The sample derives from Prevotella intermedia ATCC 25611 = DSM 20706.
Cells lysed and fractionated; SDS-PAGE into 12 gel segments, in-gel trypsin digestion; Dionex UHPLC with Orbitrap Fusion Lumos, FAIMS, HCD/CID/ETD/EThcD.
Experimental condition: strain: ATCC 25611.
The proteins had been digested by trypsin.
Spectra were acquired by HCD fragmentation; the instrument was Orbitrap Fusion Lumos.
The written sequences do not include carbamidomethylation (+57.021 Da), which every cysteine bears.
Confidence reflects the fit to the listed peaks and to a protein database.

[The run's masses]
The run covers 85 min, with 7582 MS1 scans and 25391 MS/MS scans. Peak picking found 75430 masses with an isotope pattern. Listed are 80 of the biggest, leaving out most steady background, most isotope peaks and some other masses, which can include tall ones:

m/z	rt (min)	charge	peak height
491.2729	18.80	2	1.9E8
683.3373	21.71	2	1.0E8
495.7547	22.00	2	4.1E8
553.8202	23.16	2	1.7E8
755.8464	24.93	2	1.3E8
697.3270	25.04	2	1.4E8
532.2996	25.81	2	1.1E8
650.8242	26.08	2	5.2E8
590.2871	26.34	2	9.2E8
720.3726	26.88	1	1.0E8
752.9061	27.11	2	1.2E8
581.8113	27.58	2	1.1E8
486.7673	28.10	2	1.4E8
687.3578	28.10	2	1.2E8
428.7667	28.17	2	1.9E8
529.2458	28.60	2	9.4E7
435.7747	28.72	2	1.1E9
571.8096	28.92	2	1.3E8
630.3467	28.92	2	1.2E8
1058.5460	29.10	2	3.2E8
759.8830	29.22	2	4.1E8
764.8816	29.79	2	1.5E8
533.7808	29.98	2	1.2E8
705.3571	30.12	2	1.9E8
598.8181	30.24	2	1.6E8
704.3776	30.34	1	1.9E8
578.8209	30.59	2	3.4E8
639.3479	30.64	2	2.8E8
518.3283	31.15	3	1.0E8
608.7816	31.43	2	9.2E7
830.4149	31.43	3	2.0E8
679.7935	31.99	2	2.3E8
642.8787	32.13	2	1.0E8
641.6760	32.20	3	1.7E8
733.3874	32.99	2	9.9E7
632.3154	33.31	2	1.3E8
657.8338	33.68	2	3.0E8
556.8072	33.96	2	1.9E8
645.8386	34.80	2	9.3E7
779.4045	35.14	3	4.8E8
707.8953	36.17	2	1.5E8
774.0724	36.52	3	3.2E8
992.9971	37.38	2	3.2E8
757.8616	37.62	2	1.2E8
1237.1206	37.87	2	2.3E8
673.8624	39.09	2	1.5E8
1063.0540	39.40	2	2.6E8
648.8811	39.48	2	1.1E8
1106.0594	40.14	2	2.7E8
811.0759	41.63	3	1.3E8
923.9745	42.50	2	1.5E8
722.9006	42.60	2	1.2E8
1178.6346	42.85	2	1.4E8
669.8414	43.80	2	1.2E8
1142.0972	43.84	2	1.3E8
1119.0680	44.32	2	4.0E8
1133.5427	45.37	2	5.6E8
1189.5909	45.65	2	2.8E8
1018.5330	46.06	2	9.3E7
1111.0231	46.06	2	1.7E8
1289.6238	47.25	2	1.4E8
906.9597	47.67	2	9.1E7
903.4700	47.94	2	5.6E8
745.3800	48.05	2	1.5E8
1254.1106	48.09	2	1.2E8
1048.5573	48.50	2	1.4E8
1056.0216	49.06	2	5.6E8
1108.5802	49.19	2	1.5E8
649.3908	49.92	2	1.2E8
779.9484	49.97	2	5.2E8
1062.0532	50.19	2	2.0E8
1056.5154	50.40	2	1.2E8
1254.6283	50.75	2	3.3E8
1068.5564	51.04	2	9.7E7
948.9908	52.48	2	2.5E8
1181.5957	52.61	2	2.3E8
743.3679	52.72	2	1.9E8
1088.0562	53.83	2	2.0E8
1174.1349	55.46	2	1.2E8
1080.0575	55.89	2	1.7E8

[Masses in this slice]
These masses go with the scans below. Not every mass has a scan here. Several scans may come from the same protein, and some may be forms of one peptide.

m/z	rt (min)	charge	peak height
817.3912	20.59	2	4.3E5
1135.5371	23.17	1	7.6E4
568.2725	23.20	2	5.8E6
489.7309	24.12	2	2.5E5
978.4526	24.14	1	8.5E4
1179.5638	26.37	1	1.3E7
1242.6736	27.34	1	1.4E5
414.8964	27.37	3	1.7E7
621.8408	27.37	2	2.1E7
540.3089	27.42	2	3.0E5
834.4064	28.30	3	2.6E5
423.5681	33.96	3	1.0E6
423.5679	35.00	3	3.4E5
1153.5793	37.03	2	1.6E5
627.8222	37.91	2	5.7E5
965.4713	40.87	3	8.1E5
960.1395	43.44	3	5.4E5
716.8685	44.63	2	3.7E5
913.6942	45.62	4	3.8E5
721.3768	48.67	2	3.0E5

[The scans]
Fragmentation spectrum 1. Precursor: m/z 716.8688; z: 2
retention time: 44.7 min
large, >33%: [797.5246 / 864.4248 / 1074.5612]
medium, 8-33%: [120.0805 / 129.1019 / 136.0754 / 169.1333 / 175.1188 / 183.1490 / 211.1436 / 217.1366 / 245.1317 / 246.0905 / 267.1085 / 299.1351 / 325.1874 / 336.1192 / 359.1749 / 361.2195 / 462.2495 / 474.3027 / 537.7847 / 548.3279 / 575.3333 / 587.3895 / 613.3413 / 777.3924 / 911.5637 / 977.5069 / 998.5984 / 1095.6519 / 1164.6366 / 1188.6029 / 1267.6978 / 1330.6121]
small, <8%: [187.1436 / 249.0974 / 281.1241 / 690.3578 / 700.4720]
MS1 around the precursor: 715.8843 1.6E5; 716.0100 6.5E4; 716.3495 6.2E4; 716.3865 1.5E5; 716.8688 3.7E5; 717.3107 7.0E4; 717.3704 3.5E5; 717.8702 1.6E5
Assignments: {"175.12": "y1", "462.25": "y4", "575.33": "y5", "690.36": "y6", "777.39": "y7", "864.42": "y8", "977.51": "y9", "1074.56": "y10", "537.78": "y10++", "1188.60": "y11", "245.13": "b2", "359.17": "b3", "217.14": "a2", "183.15": "int(PL-CO)", "211.14": "int(PL)", "246.09": "int(MN)", "325.19": "int(NPL)"}
Rank 1: IMNPLSSDLGVMR
Confidence in the match: almost certain
From: Phenylalanine--tRNA ligase beta subunit (pheT, A0A2A6EHW7)

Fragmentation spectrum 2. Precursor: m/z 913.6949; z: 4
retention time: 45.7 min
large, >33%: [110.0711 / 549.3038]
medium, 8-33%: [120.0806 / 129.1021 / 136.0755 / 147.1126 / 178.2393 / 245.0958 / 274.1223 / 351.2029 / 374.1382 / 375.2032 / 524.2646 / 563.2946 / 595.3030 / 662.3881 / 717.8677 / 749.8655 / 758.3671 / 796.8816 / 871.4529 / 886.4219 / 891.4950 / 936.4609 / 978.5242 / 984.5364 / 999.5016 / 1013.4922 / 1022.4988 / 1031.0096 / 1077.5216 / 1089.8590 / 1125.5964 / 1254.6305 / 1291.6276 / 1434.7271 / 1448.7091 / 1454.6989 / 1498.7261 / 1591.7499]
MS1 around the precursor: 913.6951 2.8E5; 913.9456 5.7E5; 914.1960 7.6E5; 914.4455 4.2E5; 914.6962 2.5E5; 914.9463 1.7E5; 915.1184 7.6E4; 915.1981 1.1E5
Assignments: {"147.11": "y1", "351.20": "y3", "549.30": "y5", "662.39": "y6", "891.50": "y8", "978.52": "y9", "1125.60": "y10", "563.29": "y10++", "1254.63": "y11", "1498.73": "y13", "749.87": "y13++", "1031.01": "y18++", "274.12": "b2", "524.26": "b4", "595.30": "b5", "758.37": "b6", "871.45": "b7", "984.54": "b8", "1291.63": "b10", "1454.70": "b11", "1591.75": "b12", "1013.49": "b16++", "1077.52": "b17++", "129.10": "y1-H2O", "1434.73": "y13-CH4SO", "717.87": "y13-CH4SO++", "1022.50": "y18-NH3++", "245.10": "int(PM(+15.99))", "374.14": "int(PM(+15.99)E)", "110.07": "H immonium", "120.08": "F immonium", "136.08": "Y immonium"}
Rank 1: LCLHAYILCFYHPVTHQPM(+15.99)EFSTQIPTGFK
Confidence in the match: almost certain
From: Pseudouridine synthase (CLI71_02330, A0A246EU36)

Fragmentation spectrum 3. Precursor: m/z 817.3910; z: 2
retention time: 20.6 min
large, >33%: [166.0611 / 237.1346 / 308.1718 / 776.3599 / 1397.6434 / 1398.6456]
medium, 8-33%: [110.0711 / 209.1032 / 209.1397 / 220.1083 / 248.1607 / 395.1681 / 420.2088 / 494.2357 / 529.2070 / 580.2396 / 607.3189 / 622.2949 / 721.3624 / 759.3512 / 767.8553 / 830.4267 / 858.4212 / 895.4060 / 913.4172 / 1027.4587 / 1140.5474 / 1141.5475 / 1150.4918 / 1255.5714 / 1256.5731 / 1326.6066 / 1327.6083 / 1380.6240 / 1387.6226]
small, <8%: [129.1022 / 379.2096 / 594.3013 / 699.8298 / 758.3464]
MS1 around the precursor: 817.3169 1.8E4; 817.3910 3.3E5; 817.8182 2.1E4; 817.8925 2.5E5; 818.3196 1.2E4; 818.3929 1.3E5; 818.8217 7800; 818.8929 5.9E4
Assignments: {"248.16": "y2", "420.21": "y4", "580.24": "y5", "776.36": "y7", "913.42": "y8", "1027.46": "y9", "1140.55": "y10", "1255.57": "y11", "1326.61": "y12", "1397.64": "y13", "767.86": "y14++", "237.13": "b2", "308.17": "b3", "379.21": "b4", "494.24": "b5", "607.32": "b6", "721.36": "b7", "858.42": "b8", "129.10": "y1-H2O", "758.35": "y7-H2O", "895.41": "y8-H2O", "1380.62": "y13-NH3", "209.14": "a2", "830.43": "a8", "209.10": "int(HA)", "395.17": "int(HAAD)", "529.21": "int(PVCGD)", "110.07": "H immonium", "1141.55": "y10 13C", "1256.57": "y11 13C", "1327.61": "y12 13C", "1398.65": "y13 13C"}
Rank 1: VHAADINHPVCGDTK
Confidence in the match: almost certain
From: Pseudouridine synthase (CLI71_02330, A0A246EU36)

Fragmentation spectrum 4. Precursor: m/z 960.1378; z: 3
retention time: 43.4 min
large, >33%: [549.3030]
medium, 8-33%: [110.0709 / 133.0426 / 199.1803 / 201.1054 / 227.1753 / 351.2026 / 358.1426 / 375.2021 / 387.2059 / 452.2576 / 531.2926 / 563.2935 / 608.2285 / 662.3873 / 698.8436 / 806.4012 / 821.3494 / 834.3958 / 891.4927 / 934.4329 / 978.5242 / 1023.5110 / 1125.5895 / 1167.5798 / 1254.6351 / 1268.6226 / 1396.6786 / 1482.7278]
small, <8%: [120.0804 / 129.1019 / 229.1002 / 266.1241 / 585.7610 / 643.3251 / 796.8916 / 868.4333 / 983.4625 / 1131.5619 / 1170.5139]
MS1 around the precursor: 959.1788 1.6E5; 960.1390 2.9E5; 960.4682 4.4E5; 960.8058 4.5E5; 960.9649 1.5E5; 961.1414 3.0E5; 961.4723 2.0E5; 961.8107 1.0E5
Compared with scan 2, this peptide measures about 773.36 Da lighter. Recurring here: that scan's y3, y5, y6, y8, y9, y10 and y11.
Assignments: {"351.20": "y3", "549.30": "y5", "662.39": "y6", "891.49": "y8", "978.52": "y9", "1125.59": "y10", "1254.64": "y11", "1482.73": "y13", "227.18": "b2", "387.21": "b3", "834.40": "b6", "1131.56": "b9", "1268.62": "b10", "1396.68": "b11", "698.84": "b11++", "129.10": "y1-H2O", "531.29": "y5-H2O", "796.89": "y14-H2O++", "199.18": "a2", "806.40": "a6", "201.11": "int(PM-CO)", "229.10": "int(PM)", "266.12": "int(HQ)", "358.14": "int(PME)", "563.29": "int(PVTHQ)", "608.23": "int(CFYH)", "110.07": "H immonium", "120.08": "F immonium", "133.04": "C(cam) immonium"}
Rank 1: ILCFYHPVTHQPMEFSTQIPTGFK
Confidence in the match: almost certain
From: Pseudouridine synthase (CLI71_02330, A0A246EU36)

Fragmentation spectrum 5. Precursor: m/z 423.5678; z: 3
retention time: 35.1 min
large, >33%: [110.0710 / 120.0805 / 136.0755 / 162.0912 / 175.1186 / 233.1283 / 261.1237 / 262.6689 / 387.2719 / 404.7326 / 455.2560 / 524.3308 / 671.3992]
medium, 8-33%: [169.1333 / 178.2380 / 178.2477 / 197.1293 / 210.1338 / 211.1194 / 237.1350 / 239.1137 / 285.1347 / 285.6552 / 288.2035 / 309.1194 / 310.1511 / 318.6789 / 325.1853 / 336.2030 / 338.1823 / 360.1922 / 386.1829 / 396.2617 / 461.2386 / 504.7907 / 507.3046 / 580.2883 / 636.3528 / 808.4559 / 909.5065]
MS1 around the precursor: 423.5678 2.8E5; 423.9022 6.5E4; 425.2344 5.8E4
Assignments: {"175.12": "y1", "288.20": "y2", "387.27": "y3", "524.33": "y4", "262.67": "y4++", "671.40": "y5", "336.20": "y5++", "808.46": "y6", "404.73": "y6++", "909.51": "y7", "455.26": "y7++", "504.79": "y8++", "261.12": "b2", "360.19": "b3", "461.24": "b4", "507.30": "y4-NH3", "580.29": "b5-H2O", "162.09": "a1", "233.13": "a2", "211.12": "int(TH-CO)", "237.14": "int(HV)", "239.11": "int(TH)", "285.13": "int(HF)", "338.18": "int(VTH)", "386.18": "int(THF)", "110.07": "H immonium", "120.08": "F immonium", "136.08": "Y immonium"}
Rank 1: (+26.02)-YAVTHFHVLR
Confidence in the match: highly likely
From: Pseudouridine synthase (CLI71_02330, A0A246EU36)

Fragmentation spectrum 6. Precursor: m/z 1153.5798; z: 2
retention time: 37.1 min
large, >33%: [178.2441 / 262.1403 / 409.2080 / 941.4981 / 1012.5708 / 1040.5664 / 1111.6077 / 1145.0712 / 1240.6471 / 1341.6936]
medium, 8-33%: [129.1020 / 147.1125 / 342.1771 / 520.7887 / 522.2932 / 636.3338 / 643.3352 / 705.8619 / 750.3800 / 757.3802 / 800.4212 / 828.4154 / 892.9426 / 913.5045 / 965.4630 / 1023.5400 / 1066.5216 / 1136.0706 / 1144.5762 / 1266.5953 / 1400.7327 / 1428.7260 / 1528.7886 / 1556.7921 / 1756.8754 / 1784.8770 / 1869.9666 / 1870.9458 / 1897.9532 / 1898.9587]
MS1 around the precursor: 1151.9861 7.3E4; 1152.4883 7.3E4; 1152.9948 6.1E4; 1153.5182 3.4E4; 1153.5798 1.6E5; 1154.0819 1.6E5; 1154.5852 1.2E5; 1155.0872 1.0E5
Assignments: {"147.11": "y1", "262.14": "y2", "409.21": "y3", "522.29": "y4", "636.33": "y5", "750.38": "y6", "965.46": "y8", "1066.52": "y9", "1266.60": "y11", "643.34": "b6", "757.38": "b7", "828.42": "b8", "941.50": "b9", "1040.57": "b10", "520.79": "b10++", "1111.61": "b11", "1240.65": "b12", "1341.69": "b13", "1428.73": "b14", "1556.79": "b15", "1784.88": "b17", "892.94": "b17++", "1897.95": "b18", "129.10": "y1-H2O", "1023.54": "b10-NH3", "705.86": "b14-H2O++", "800.42": "a8", "913.50": "a9", "1012.57": "a10", "1400.73": "a14", "1528.79": "a15", "1756.88": "a17", "1869.97": "a18", "1144.58": "parent-H2O++", "1145.07": "parent-NH3++", "342.18": "int(NNI)", "1898.96": "b18 13C"}
Rank 1: RVGMAQNALVAETSQNNIFDK
Confidence in the match: almost certain
From: Phenylalanine--tRNA ligase beta subunit (pheT, A0A2A6EHW7)

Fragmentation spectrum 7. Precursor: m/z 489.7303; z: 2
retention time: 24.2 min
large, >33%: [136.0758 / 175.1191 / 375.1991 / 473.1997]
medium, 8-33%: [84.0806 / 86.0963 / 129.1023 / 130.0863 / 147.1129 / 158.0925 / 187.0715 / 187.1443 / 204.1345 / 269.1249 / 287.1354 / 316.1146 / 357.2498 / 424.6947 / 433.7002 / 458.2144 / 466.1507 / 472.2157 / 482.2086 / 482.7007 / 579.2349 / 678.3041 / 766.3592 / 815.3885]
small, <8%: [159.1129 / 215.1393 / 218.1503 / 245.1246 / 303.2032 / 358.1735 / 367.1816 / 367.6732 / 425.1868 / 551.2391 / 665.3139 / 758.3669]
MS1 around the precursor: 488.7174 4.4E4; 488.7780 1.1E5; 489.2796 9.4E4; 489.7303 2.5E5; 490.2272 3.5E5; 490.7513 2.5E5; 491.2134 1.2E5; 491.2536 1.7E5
Assignments: {"147.11": "y1", "357.25": "y3", "758.37": "y7", "815.39": "y8", "129.10": "y1-H2O", "130.09": "y1-NH3", "84.08": "K-NH3 immonium", "86.10": "L/I immonium", "136.08": "Y immonium"}
Rank 1: YGNGDDPLK
Confidence in the match: almost certain
From: Pseudouridine synthase (CLI71_02330, A0A246EU36)

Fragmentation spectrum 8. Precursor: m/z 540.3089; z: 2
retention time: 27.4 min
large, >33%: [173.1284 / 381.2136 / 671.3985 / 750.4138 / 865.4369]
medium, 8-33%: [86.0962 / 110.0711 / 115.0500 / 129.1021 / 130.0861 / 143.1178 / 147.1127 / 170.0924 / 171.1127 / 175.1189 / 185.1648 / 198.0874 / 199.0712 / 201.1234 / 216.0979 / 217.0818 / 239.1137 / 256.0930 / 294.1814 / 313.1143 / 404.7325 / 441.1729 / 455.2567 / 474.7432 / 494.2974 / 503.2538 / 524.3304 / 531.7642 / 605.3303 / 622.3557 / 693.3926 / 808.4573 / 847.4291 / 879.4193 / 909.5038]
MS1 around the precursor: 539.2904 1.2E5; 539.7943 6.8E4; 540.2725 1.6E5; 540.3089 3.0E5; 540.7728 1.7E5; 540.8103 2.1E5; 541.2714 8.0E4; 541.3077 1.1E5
Compared with scan 5, this peptide measures about 189.08 Da lighter. The peaks in common include that scan's y1, y4, y5, y6, y6++, y7 and y7++. Shifted by that mass: scan 5's b3 to 171.11 (b2 here).
Assignments: {"175.12": "y1", "524.33": "y4", "671.40": "y5", "808.46": "y6", "404.73": "y6++", "909.50": "y7", "455.26": "y7++", "171.11": "b2", "143.12": "a2", "86.10": "L/I immonium", "110.07": "H immonium"}
Rank 1: AVTHFHVLR
Confidence in the match: almost certain
From: Pseudouridine synthase (CLI71_02330, A0A246EU36)

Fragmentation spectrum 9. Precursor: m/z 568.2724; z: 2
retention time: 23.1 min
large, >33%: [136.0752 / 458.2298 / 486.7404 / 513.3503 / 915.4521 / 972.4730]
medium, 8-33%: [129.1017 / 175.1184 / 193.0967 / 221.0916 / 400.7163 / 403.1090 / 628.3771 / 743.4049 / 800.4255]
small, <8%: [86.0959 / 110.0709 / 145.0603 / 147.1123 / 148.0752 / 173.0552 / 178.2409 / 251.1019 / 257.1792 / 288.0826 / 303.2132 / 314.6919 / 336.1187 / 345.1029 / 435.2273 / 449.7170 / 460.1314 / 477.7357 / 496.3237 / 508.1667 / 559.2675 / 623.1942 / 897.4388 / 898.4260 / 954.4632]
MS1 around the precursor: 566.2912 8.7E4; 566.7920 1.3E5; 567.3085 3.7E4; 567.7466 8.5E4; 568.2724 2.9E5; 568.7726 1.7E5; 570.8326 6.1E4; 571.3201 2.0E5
Assignments: {"175.12": "y1", "303.21": "y2", "513.35": "y4", "628.38": "y5", "314.69": "y5++", "743.40": "y6", "800.43": "y7", "400.72": "y7++", "915.45": "y8", "458.23": "y8++", "972.47": "y9", "486.74": "y9++", "221.09": "b2", "336.12": "b3", "508.17": "b5", "623.19": "b6", "496.32": "y4-NH3", "897.44": "y8-H2O", "898.43": "y8-NH3", "449.72": "y8-NH3++", "954.46": "y9-H2O", "477.74": "y9-H2O++", "193.10": "a2", "559.27": "parent-H2O++", "145.06": "int(GN(+0.98)-CO)", "173.06": "int(GN(+0.98))", "288.08": "int(N(+0.98)GD)", "345.10": "int(GN(+0.98)GD)", "403.11": "int(N(+0.98)GDD)", "86.10": "L/I immonium", "136.08": "Y immonium"}
Rank 1: YGN(+0.98)GDDPLKR
Confidence in the match: almost certain
From: Pseudouridine synthase (CLI71_02330, A0A246EU36)

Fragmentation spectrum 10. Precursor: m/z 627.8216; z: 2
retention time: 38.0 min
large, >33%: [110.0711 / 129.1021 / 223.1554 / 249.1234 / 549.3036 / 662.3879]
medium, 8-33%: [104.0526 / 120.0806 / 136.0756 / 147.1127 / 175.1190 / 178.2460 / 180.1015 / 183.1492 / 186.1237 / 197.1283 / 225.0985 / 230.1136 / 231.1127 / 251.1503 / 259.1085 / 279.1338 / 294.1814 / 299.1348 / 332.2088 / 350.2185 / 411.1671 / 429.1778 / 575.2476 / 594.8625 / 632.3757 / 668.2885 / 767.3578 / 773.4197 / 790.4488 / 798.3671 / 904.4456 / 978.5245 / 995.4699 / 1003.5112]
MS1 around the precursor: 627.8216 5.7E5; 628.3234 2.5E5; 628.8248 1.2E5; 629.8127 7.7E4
Compared with scan 4, the neutral mass is about 1623.76 Da lighter. Recurring here: scan 4's y5, y6 and y9.
Assignments: {"147.11": "y1", "294.18": "y2", "549.30": "y5", "662.39": "y6", "790.45": "y7", "978.52": "y9", "904.45": "b8", "129.10": "y1-H2O", "773.42": "y7-NH3", "259.11": "b2-H2O", "575.25": "b5-H2O", "249.12": "a2", "230.11": "int(TQ)", "120.08": "F immonium"}
Rank 1: EFSTQIPTGFK
Confidence in the match: almost certain
From: Pseudouridine synthase (CLI71_02330, A0A246EU36)

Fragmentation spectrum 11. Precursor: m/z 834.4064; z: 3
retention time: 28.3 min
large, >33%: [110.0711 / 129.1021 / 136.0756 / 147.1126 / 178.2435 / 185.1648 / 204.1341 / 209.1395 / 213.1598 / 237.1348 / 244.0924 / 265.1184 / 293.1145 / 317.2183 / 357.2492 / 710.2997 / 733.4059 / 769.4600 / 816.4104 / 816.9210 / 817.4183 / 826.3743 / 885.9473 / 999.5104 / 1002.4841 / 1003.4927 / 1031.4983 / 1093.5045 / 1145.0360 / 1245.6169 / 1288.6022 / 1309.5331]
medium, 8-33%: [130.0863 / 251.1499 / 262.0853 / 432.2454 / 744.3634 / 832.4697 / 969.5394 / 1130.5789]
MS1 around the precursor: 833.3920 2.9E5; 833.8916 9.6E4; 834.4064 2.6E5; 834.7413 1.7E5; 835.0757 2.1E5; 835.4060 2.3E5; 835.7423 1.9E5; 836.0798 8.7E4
Assignments: {"147.11": "y1", "204.13": "y2", "317.22": "y3", "432.25": "y4", "733.41": "y7", "832.47": "y8", "969.54": "y9", "816.92": "y15++", "1145.04": "y20++", "213.16": "b2", "710.30": "b12++", "129.10": "y1-H2O", "130.09": "y1-NH3", "826.37": "b14-H2O++", "185.16": "a2", "110.07": "H immonium", "817.42": "y15++ 13C"}
Rank 1: VLTCEEHPNSDHLHVTTVDLGK
Confidence in the match: highly likely
From: Phenylalanine--tRNA ligase beta subunit (pheT, A0A2A6EHW7)

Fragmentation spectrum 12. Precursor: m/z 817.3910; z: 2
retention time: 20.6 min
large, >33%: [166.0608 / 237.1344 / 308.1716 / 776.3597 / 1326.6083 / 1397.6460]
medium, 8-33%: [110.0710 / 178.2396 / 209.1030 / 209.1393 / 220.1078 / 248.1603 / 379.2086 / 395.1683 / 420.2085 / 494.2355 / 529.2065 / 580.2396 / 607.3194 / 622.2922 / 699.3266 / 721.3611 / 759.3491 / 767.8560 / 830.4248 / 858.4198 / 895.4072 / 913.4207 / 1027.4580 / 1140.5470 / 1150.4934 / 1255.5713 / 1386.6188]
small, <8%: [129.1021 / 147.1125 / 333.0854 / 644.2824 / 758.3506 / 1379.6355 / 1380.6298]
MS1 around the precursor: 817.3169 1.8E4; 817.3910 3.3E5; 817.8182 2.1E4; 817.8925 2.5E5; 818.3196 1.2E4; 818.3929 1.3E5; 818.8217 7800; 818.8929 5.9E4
The same precursor as scan 3 and at about the same time. Recurring here: that scan's y7, y8, y9, y10, y11, y12, y13 and y14++.
Assignments: {"147.11": "y1", "248.16": "y2", "420.21": "y4", "580.24": "y5", "776.36": "y7", "913.42": "y8", "1027.46": "y9", "1140.55": "y10", "1255.57": "y11", "1326.61": "y12", "1397.65": "y13", "699.33": "y13++", "767.86": "y14++", "237.13": "b2", "308.17": "b3", "379.21": "b4", "494.24": "b5", "607.32": "b6", "721.36": "b7", "858.42": "b8", "1386.62": "b13", "129.10": "y1-H2O", "758.35": "y7-H2O", "895.41": "y8-H2O", "1379.64": "y13-H2O", "1380.63": "y13-NH3", "209.14": "a2", "830.42": "a8", "209.10": "int(HA)", "333.09": "int(CGD)", "395.17": "int(HAAD)", "529.21": "int(PVCGD)", "110.07": "H immonium"}
Rank 1: VHAADINHPVCGDTK
Confidence in the match: almost certain
From: Pseudouridine synthase (CLI71_02330, A0A246EU36)

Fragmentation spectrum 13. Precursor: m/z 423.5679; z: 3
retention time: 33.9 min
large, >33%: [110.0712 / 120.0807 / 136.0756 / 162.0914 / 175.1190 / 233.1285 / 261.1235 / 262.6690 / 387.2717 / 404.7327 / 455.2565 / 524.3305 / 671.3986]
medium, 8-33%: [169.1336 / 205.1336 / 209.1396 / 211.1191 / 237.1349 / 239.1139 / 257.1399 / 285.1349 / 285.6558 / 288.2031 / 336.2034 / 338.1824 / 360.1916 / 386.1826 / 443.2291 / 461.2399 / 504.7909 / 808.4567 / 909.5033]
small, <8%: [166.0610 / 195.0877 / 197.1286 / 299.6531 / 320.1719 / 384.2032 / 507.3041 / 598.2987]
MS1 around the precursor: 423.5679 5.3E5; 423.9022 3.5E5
The same precursor as scan 5. Recurring here: that scan's y4++, y5, y5++, y6, y6++, y7, y7++ and y8++.
Assignments: {"175.12": "y1", "288.20": "y2", "387.27": "y3", "524.33": "y4", "262.67": "y4++", "671.40": "y5", "336.20": "y5++", "808.46": "y6", "404.73": "y6++", "909.50": "y7", "455.26": "y7++", "504.79": "y8++", "261.12": "b2", "360.19": "b3", "461.24": "b4", "598.30": "b5", "299.65": "b5++", "507.30": "y4-NH3", "443.23": "b4-H2O", "162.09": "a1", "233.13": "a2", "209.14": "int(HV-CO)", "211.12": "int(TH-CO)", "237.13": "int(HV)", "239.11": "int(TH)", "257.14": "int(HF-CO)", "285.13": "int(HF)", "320.17": "int(VTH-H2O)", "338.18": "int(VTH)", "384.20": "int(FHV)", "386.18": "int(THF)", "110.07": "H immonium", "120.08": "F immonium", "136.08": "Y immonium"}
Rank 1: (+26.02)-YAVTHFHVLR
Confidence in the match: highly likely
From: Pseudouridine synthase (CLI71_02330, A0A246EU36)

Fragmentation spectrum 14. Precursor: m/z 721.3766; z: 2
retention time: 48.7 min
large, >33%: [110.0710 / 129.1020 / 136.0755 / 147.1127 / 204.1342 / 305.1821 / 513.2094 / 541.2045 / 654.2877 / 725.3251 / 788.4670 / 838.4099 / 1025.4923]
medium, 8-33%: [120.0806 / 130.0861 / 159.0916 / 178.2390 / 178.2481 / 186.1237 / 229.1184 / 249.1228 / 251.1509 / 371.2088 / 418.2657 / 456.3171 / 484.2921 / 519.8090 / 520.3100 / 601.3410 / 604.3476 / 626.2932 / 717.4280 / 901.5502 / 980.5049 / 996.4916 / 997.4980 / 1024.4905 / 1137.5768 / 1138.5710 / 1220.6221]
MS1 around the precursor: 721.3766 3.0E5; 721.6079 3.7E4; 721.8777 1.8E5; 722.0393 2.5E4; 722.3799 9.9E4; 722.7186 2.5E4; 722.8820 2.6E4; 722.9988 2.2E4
Assignments: {"147.11": "y1", "204.13": "y2", "305.18": "y3", "418.27": "y4", "604.35": "y5", "717.43": "y6", "788.47": "y7", "901.55": "y8", "519.81": "y9++", "601.34": "y10++", "541.20": "b4", "654.29": "b5", "725.33": "b6", "838.41": "b7", "1024.49": "b8", "1137.58": "b9", "129.10": "y1-H2O", "130.09": "y1-NH3", "186.12": "y2-H2O", "513.21": "a4", "626.29": "a5", "996.49": "a8", "251.15": "int(HL)", "371.21": "int(ALW)", "484.29": "int(LALW)", "110.07": "H immonium", "136.08": "Y immonium", "159.09": "W immonium", "520.31": "y9++ 13C", "997.50": "a8 13C", "1025.49": "b8 13C", "1138.57": "b9 13C"}
Rank 1: (-17.03)-QEYHLALWITGK
Confidence in the match: almost certain
From: Phenylalanine--tRNA ligase beta subunit (pheT, A0A2A6EHW7)

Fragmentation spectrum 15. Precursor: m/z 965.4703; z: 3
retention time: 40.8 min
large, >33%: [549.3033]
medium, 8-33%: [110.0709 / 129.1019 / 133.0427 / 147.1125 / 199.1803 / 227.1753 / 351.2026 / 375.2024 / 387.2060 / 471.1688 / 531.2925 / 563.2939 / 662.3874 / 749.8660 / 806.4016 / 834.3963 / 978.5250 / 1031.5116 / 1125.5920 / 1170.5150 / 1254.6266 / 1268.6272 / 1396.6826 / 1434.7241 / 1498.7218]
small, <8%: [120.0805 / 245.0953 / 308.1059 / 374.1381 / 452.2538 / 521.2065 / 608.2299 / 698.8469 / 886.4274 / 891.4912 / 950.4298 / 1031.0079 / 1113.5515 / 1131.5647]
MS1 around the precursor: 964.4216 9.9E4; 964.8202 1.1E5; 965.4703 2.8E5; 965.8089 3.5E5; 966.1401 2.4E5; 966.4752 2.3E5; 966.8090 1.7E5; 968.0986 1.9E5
Relative to scan 4, the neutral mass is about 16.00 Da heavier. The peaks in common include scan 4's b11++, y3, y5, y6, y8, y9, y10 and y11. Moved by the same mass: that scan's y13 to 1498.72.
Assignments: {"147.11": "y1", "351.20": "y3", "452.25": "y4", "549.30": "y5", "662.39": "y6", "891.49": "y8", "978.53": "y9", "1125.59": "y10", "1254.63": "y11", "1498.72": "y13", "749.87": "y13++", "1031.01": "y18++", "227.18": "b2", "387.21": "b3", "834.40": "b6", "1131.56": "b9", "1268.63": "b10", "1396.68": "b11", "698.85": "b11++", "129.10": "y1-H2O", "531.29": "y5-H2O", "1434.72": "y13-CH4SO", "1113.55": "b9-H2O", "950.43": "b15-NH3++", "199.18": "a2", "806.40": "a6", "245.10": "int(PM(+15.99))", "308.11": "int(CF)", "374.14": "int(PM(+15.99)E)", "471.17": "int(CFY)", "521.21": "int(PM(+15.99)EF)", "563.29": "int(PVTHQ)", "608.23": "int(CFYH)", "110.07": "H immonium", "120.08": "F immonium", "133.04": "C(cam) immonium", "1031.51": "y18++ 13C"}
Rank 1: ILCFYHPVTHQPM(+15.99)EFSTQIPTGFK
Confidence in the match: highly likely
From: Pseudouridine synthase (CLI71_02330, A0A246EU36)

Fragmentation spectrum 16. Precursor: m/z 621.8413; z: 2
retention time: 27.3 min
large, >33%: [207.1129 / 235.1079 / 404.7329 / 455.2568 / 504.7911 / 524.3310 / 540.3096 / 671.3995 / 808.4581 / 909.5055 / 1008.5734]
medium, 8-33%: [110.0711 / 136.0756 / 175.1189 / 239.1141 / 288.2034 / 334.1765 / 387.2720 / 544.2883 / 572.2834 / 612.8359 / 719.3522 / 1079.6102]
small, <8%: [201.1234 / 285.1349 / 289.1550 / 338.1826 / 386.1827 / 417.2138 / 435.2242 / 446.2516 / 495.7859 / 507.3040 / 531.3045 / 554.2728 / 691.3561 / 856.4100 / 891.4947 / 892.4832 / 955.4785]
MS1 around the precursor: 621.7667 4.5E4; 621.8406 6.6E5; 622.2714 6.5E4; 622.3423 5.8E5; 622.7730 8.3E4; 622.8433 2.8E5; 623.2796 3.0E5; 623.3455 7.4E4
Against scan 5, the neutral mass is about 26.01 Da lighter. Recurring here: that scan's y3, y4, y5, y6, y6++, y7, y7++ and y8++. Shifted by that mass: scan 5's b2 to 235.11, b3 to 334.18, b4 to 435.22.
Assignments: {"175.12": "y1", "288.20": "y2", "387.27": "y3", "524.33": "y4", "671.40": "y5", "808.46": "y6", "404.73": "y6++", "909.51": "y7", "455.26": "y7++", "1008.57": "y8", "504.79": "y8++", "1079.61": "y9", "540.31": "y9++", "235.11": "b2", "334.18": "b3", "435.22": "b4", "572.28": "b5", "719.35": "b6", "856.41": "b7", "955.48": "b8", "507.30": "y4-NH3", "891.49": "y7-H2O", "892.48": "y7-NH3", "446.25": "y7-H2O++", "495.79": "y8-H2O++", "531.30": "y9-H2O++", "417.21": "b4-H2O", "554.27": "b5-H2O", "207.11": "a2", "544.29": "a5", "691.36": "a6", "612.84": "parent-H2O++", "201.12": "int(VT)", "239.11": "int(TH)", "285.13": "int(HF)", "338.18": "int(VTH)", "386.18": "int(THF)", "110.07": "H immonium", "136.08": "Y immonium"}
Rank 1: YAVTHFHVLR
Confidence in the match: almost certain
From: Pseudouridine synthase (CLI71_02330, A0A246EU36)

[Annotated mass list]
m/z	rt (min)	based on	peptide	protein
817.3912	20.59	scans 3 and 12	VHAADINHPVCGDTK	Pseudouridine synthase (A0A246EU36)
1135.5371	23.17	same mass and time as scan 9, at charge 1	YGN(+0.98)GDDPLKR	Pseudouridine synthase (A0A246EU36)
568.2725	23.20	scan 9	YGN(+0.98)GDDPLKR	Pseudouridine synthase (A0A246EU36)
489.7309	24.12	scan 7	YGNGDDPLK	Pseudouridine synthase (A0A246EU36)
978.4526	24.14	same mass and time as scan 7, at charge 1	YGNGDDPLK	Pseudouridine synthase (A0A246EU36)
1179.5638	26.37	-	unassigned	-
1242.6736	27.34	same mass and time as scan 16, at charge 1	YAVTHFHVLR	Pseudouridine synthase (A0A246EU36)
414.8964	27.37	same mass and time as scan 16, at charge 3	YAVTHFHVLR	Pseudouridine synthase (A0A246EU36)
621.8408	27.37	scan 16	YAVTHFHVLR	Pseudouridine synthase (A0A246EU36)
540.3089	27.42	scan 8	AVTHFHVLR	Pseudouridine synthase (A0A246EU36)
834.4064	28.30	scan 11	VLTCEEHPNSDHLHVTTVDLGK	pheT
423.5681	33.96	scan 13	(+26.02)-YAVTHFHVLR	Pseudouridine synthase (A0A246EU36)
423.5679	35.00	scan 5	(+26.02)-YAVTHFHVLR	Pseudouridine synthase (A0A246EU36)
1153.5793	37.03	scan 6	RVGMAQNALVAETSQNNIFDK	pheT
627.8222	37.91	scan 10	EFSTQIPTGFK	Pseudouridine synthase (A0A246EU36)
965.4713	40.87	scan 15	ILCFYHPVTHQPM(+15.99)EFSTQIPTGFK	Pseudouridine synthase (A0A246EU36)
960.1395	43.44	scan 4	ILCFYHPVTHQPMEFSTQIPTGFK	Pseudouridine synthase (A0A246EU36)
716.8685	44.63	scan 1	IMNPLSSDLGVMR	pheT
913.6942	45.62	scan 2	LCLHAYILCFYHPVTHQPM(+15.99)EFSTQIPTGFK	Pseudouridine synthase (A0A246EU36)
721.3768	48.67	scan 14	(-17.03)-QEYHLALWITGK	pheT

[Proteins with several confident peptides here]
- Scans 1, 6, 11 and 14: 4 peptides of Phenylalanine--tRNA ligase beta subunit (pheT, A0A2A6EHW7). These scans cover residues 53-74, 552-564, 613-624 and 652-672 of its 822 residues.
- Scans 2, 3, 4, 5, 7, 8, 9, 10, 12, 13, 15 and 16: 8 peptides of Pseudouridine synthase (CLI71_02330, A0A246EU36). These scans cover residues 208-217 and 239-293 of its 299 residues.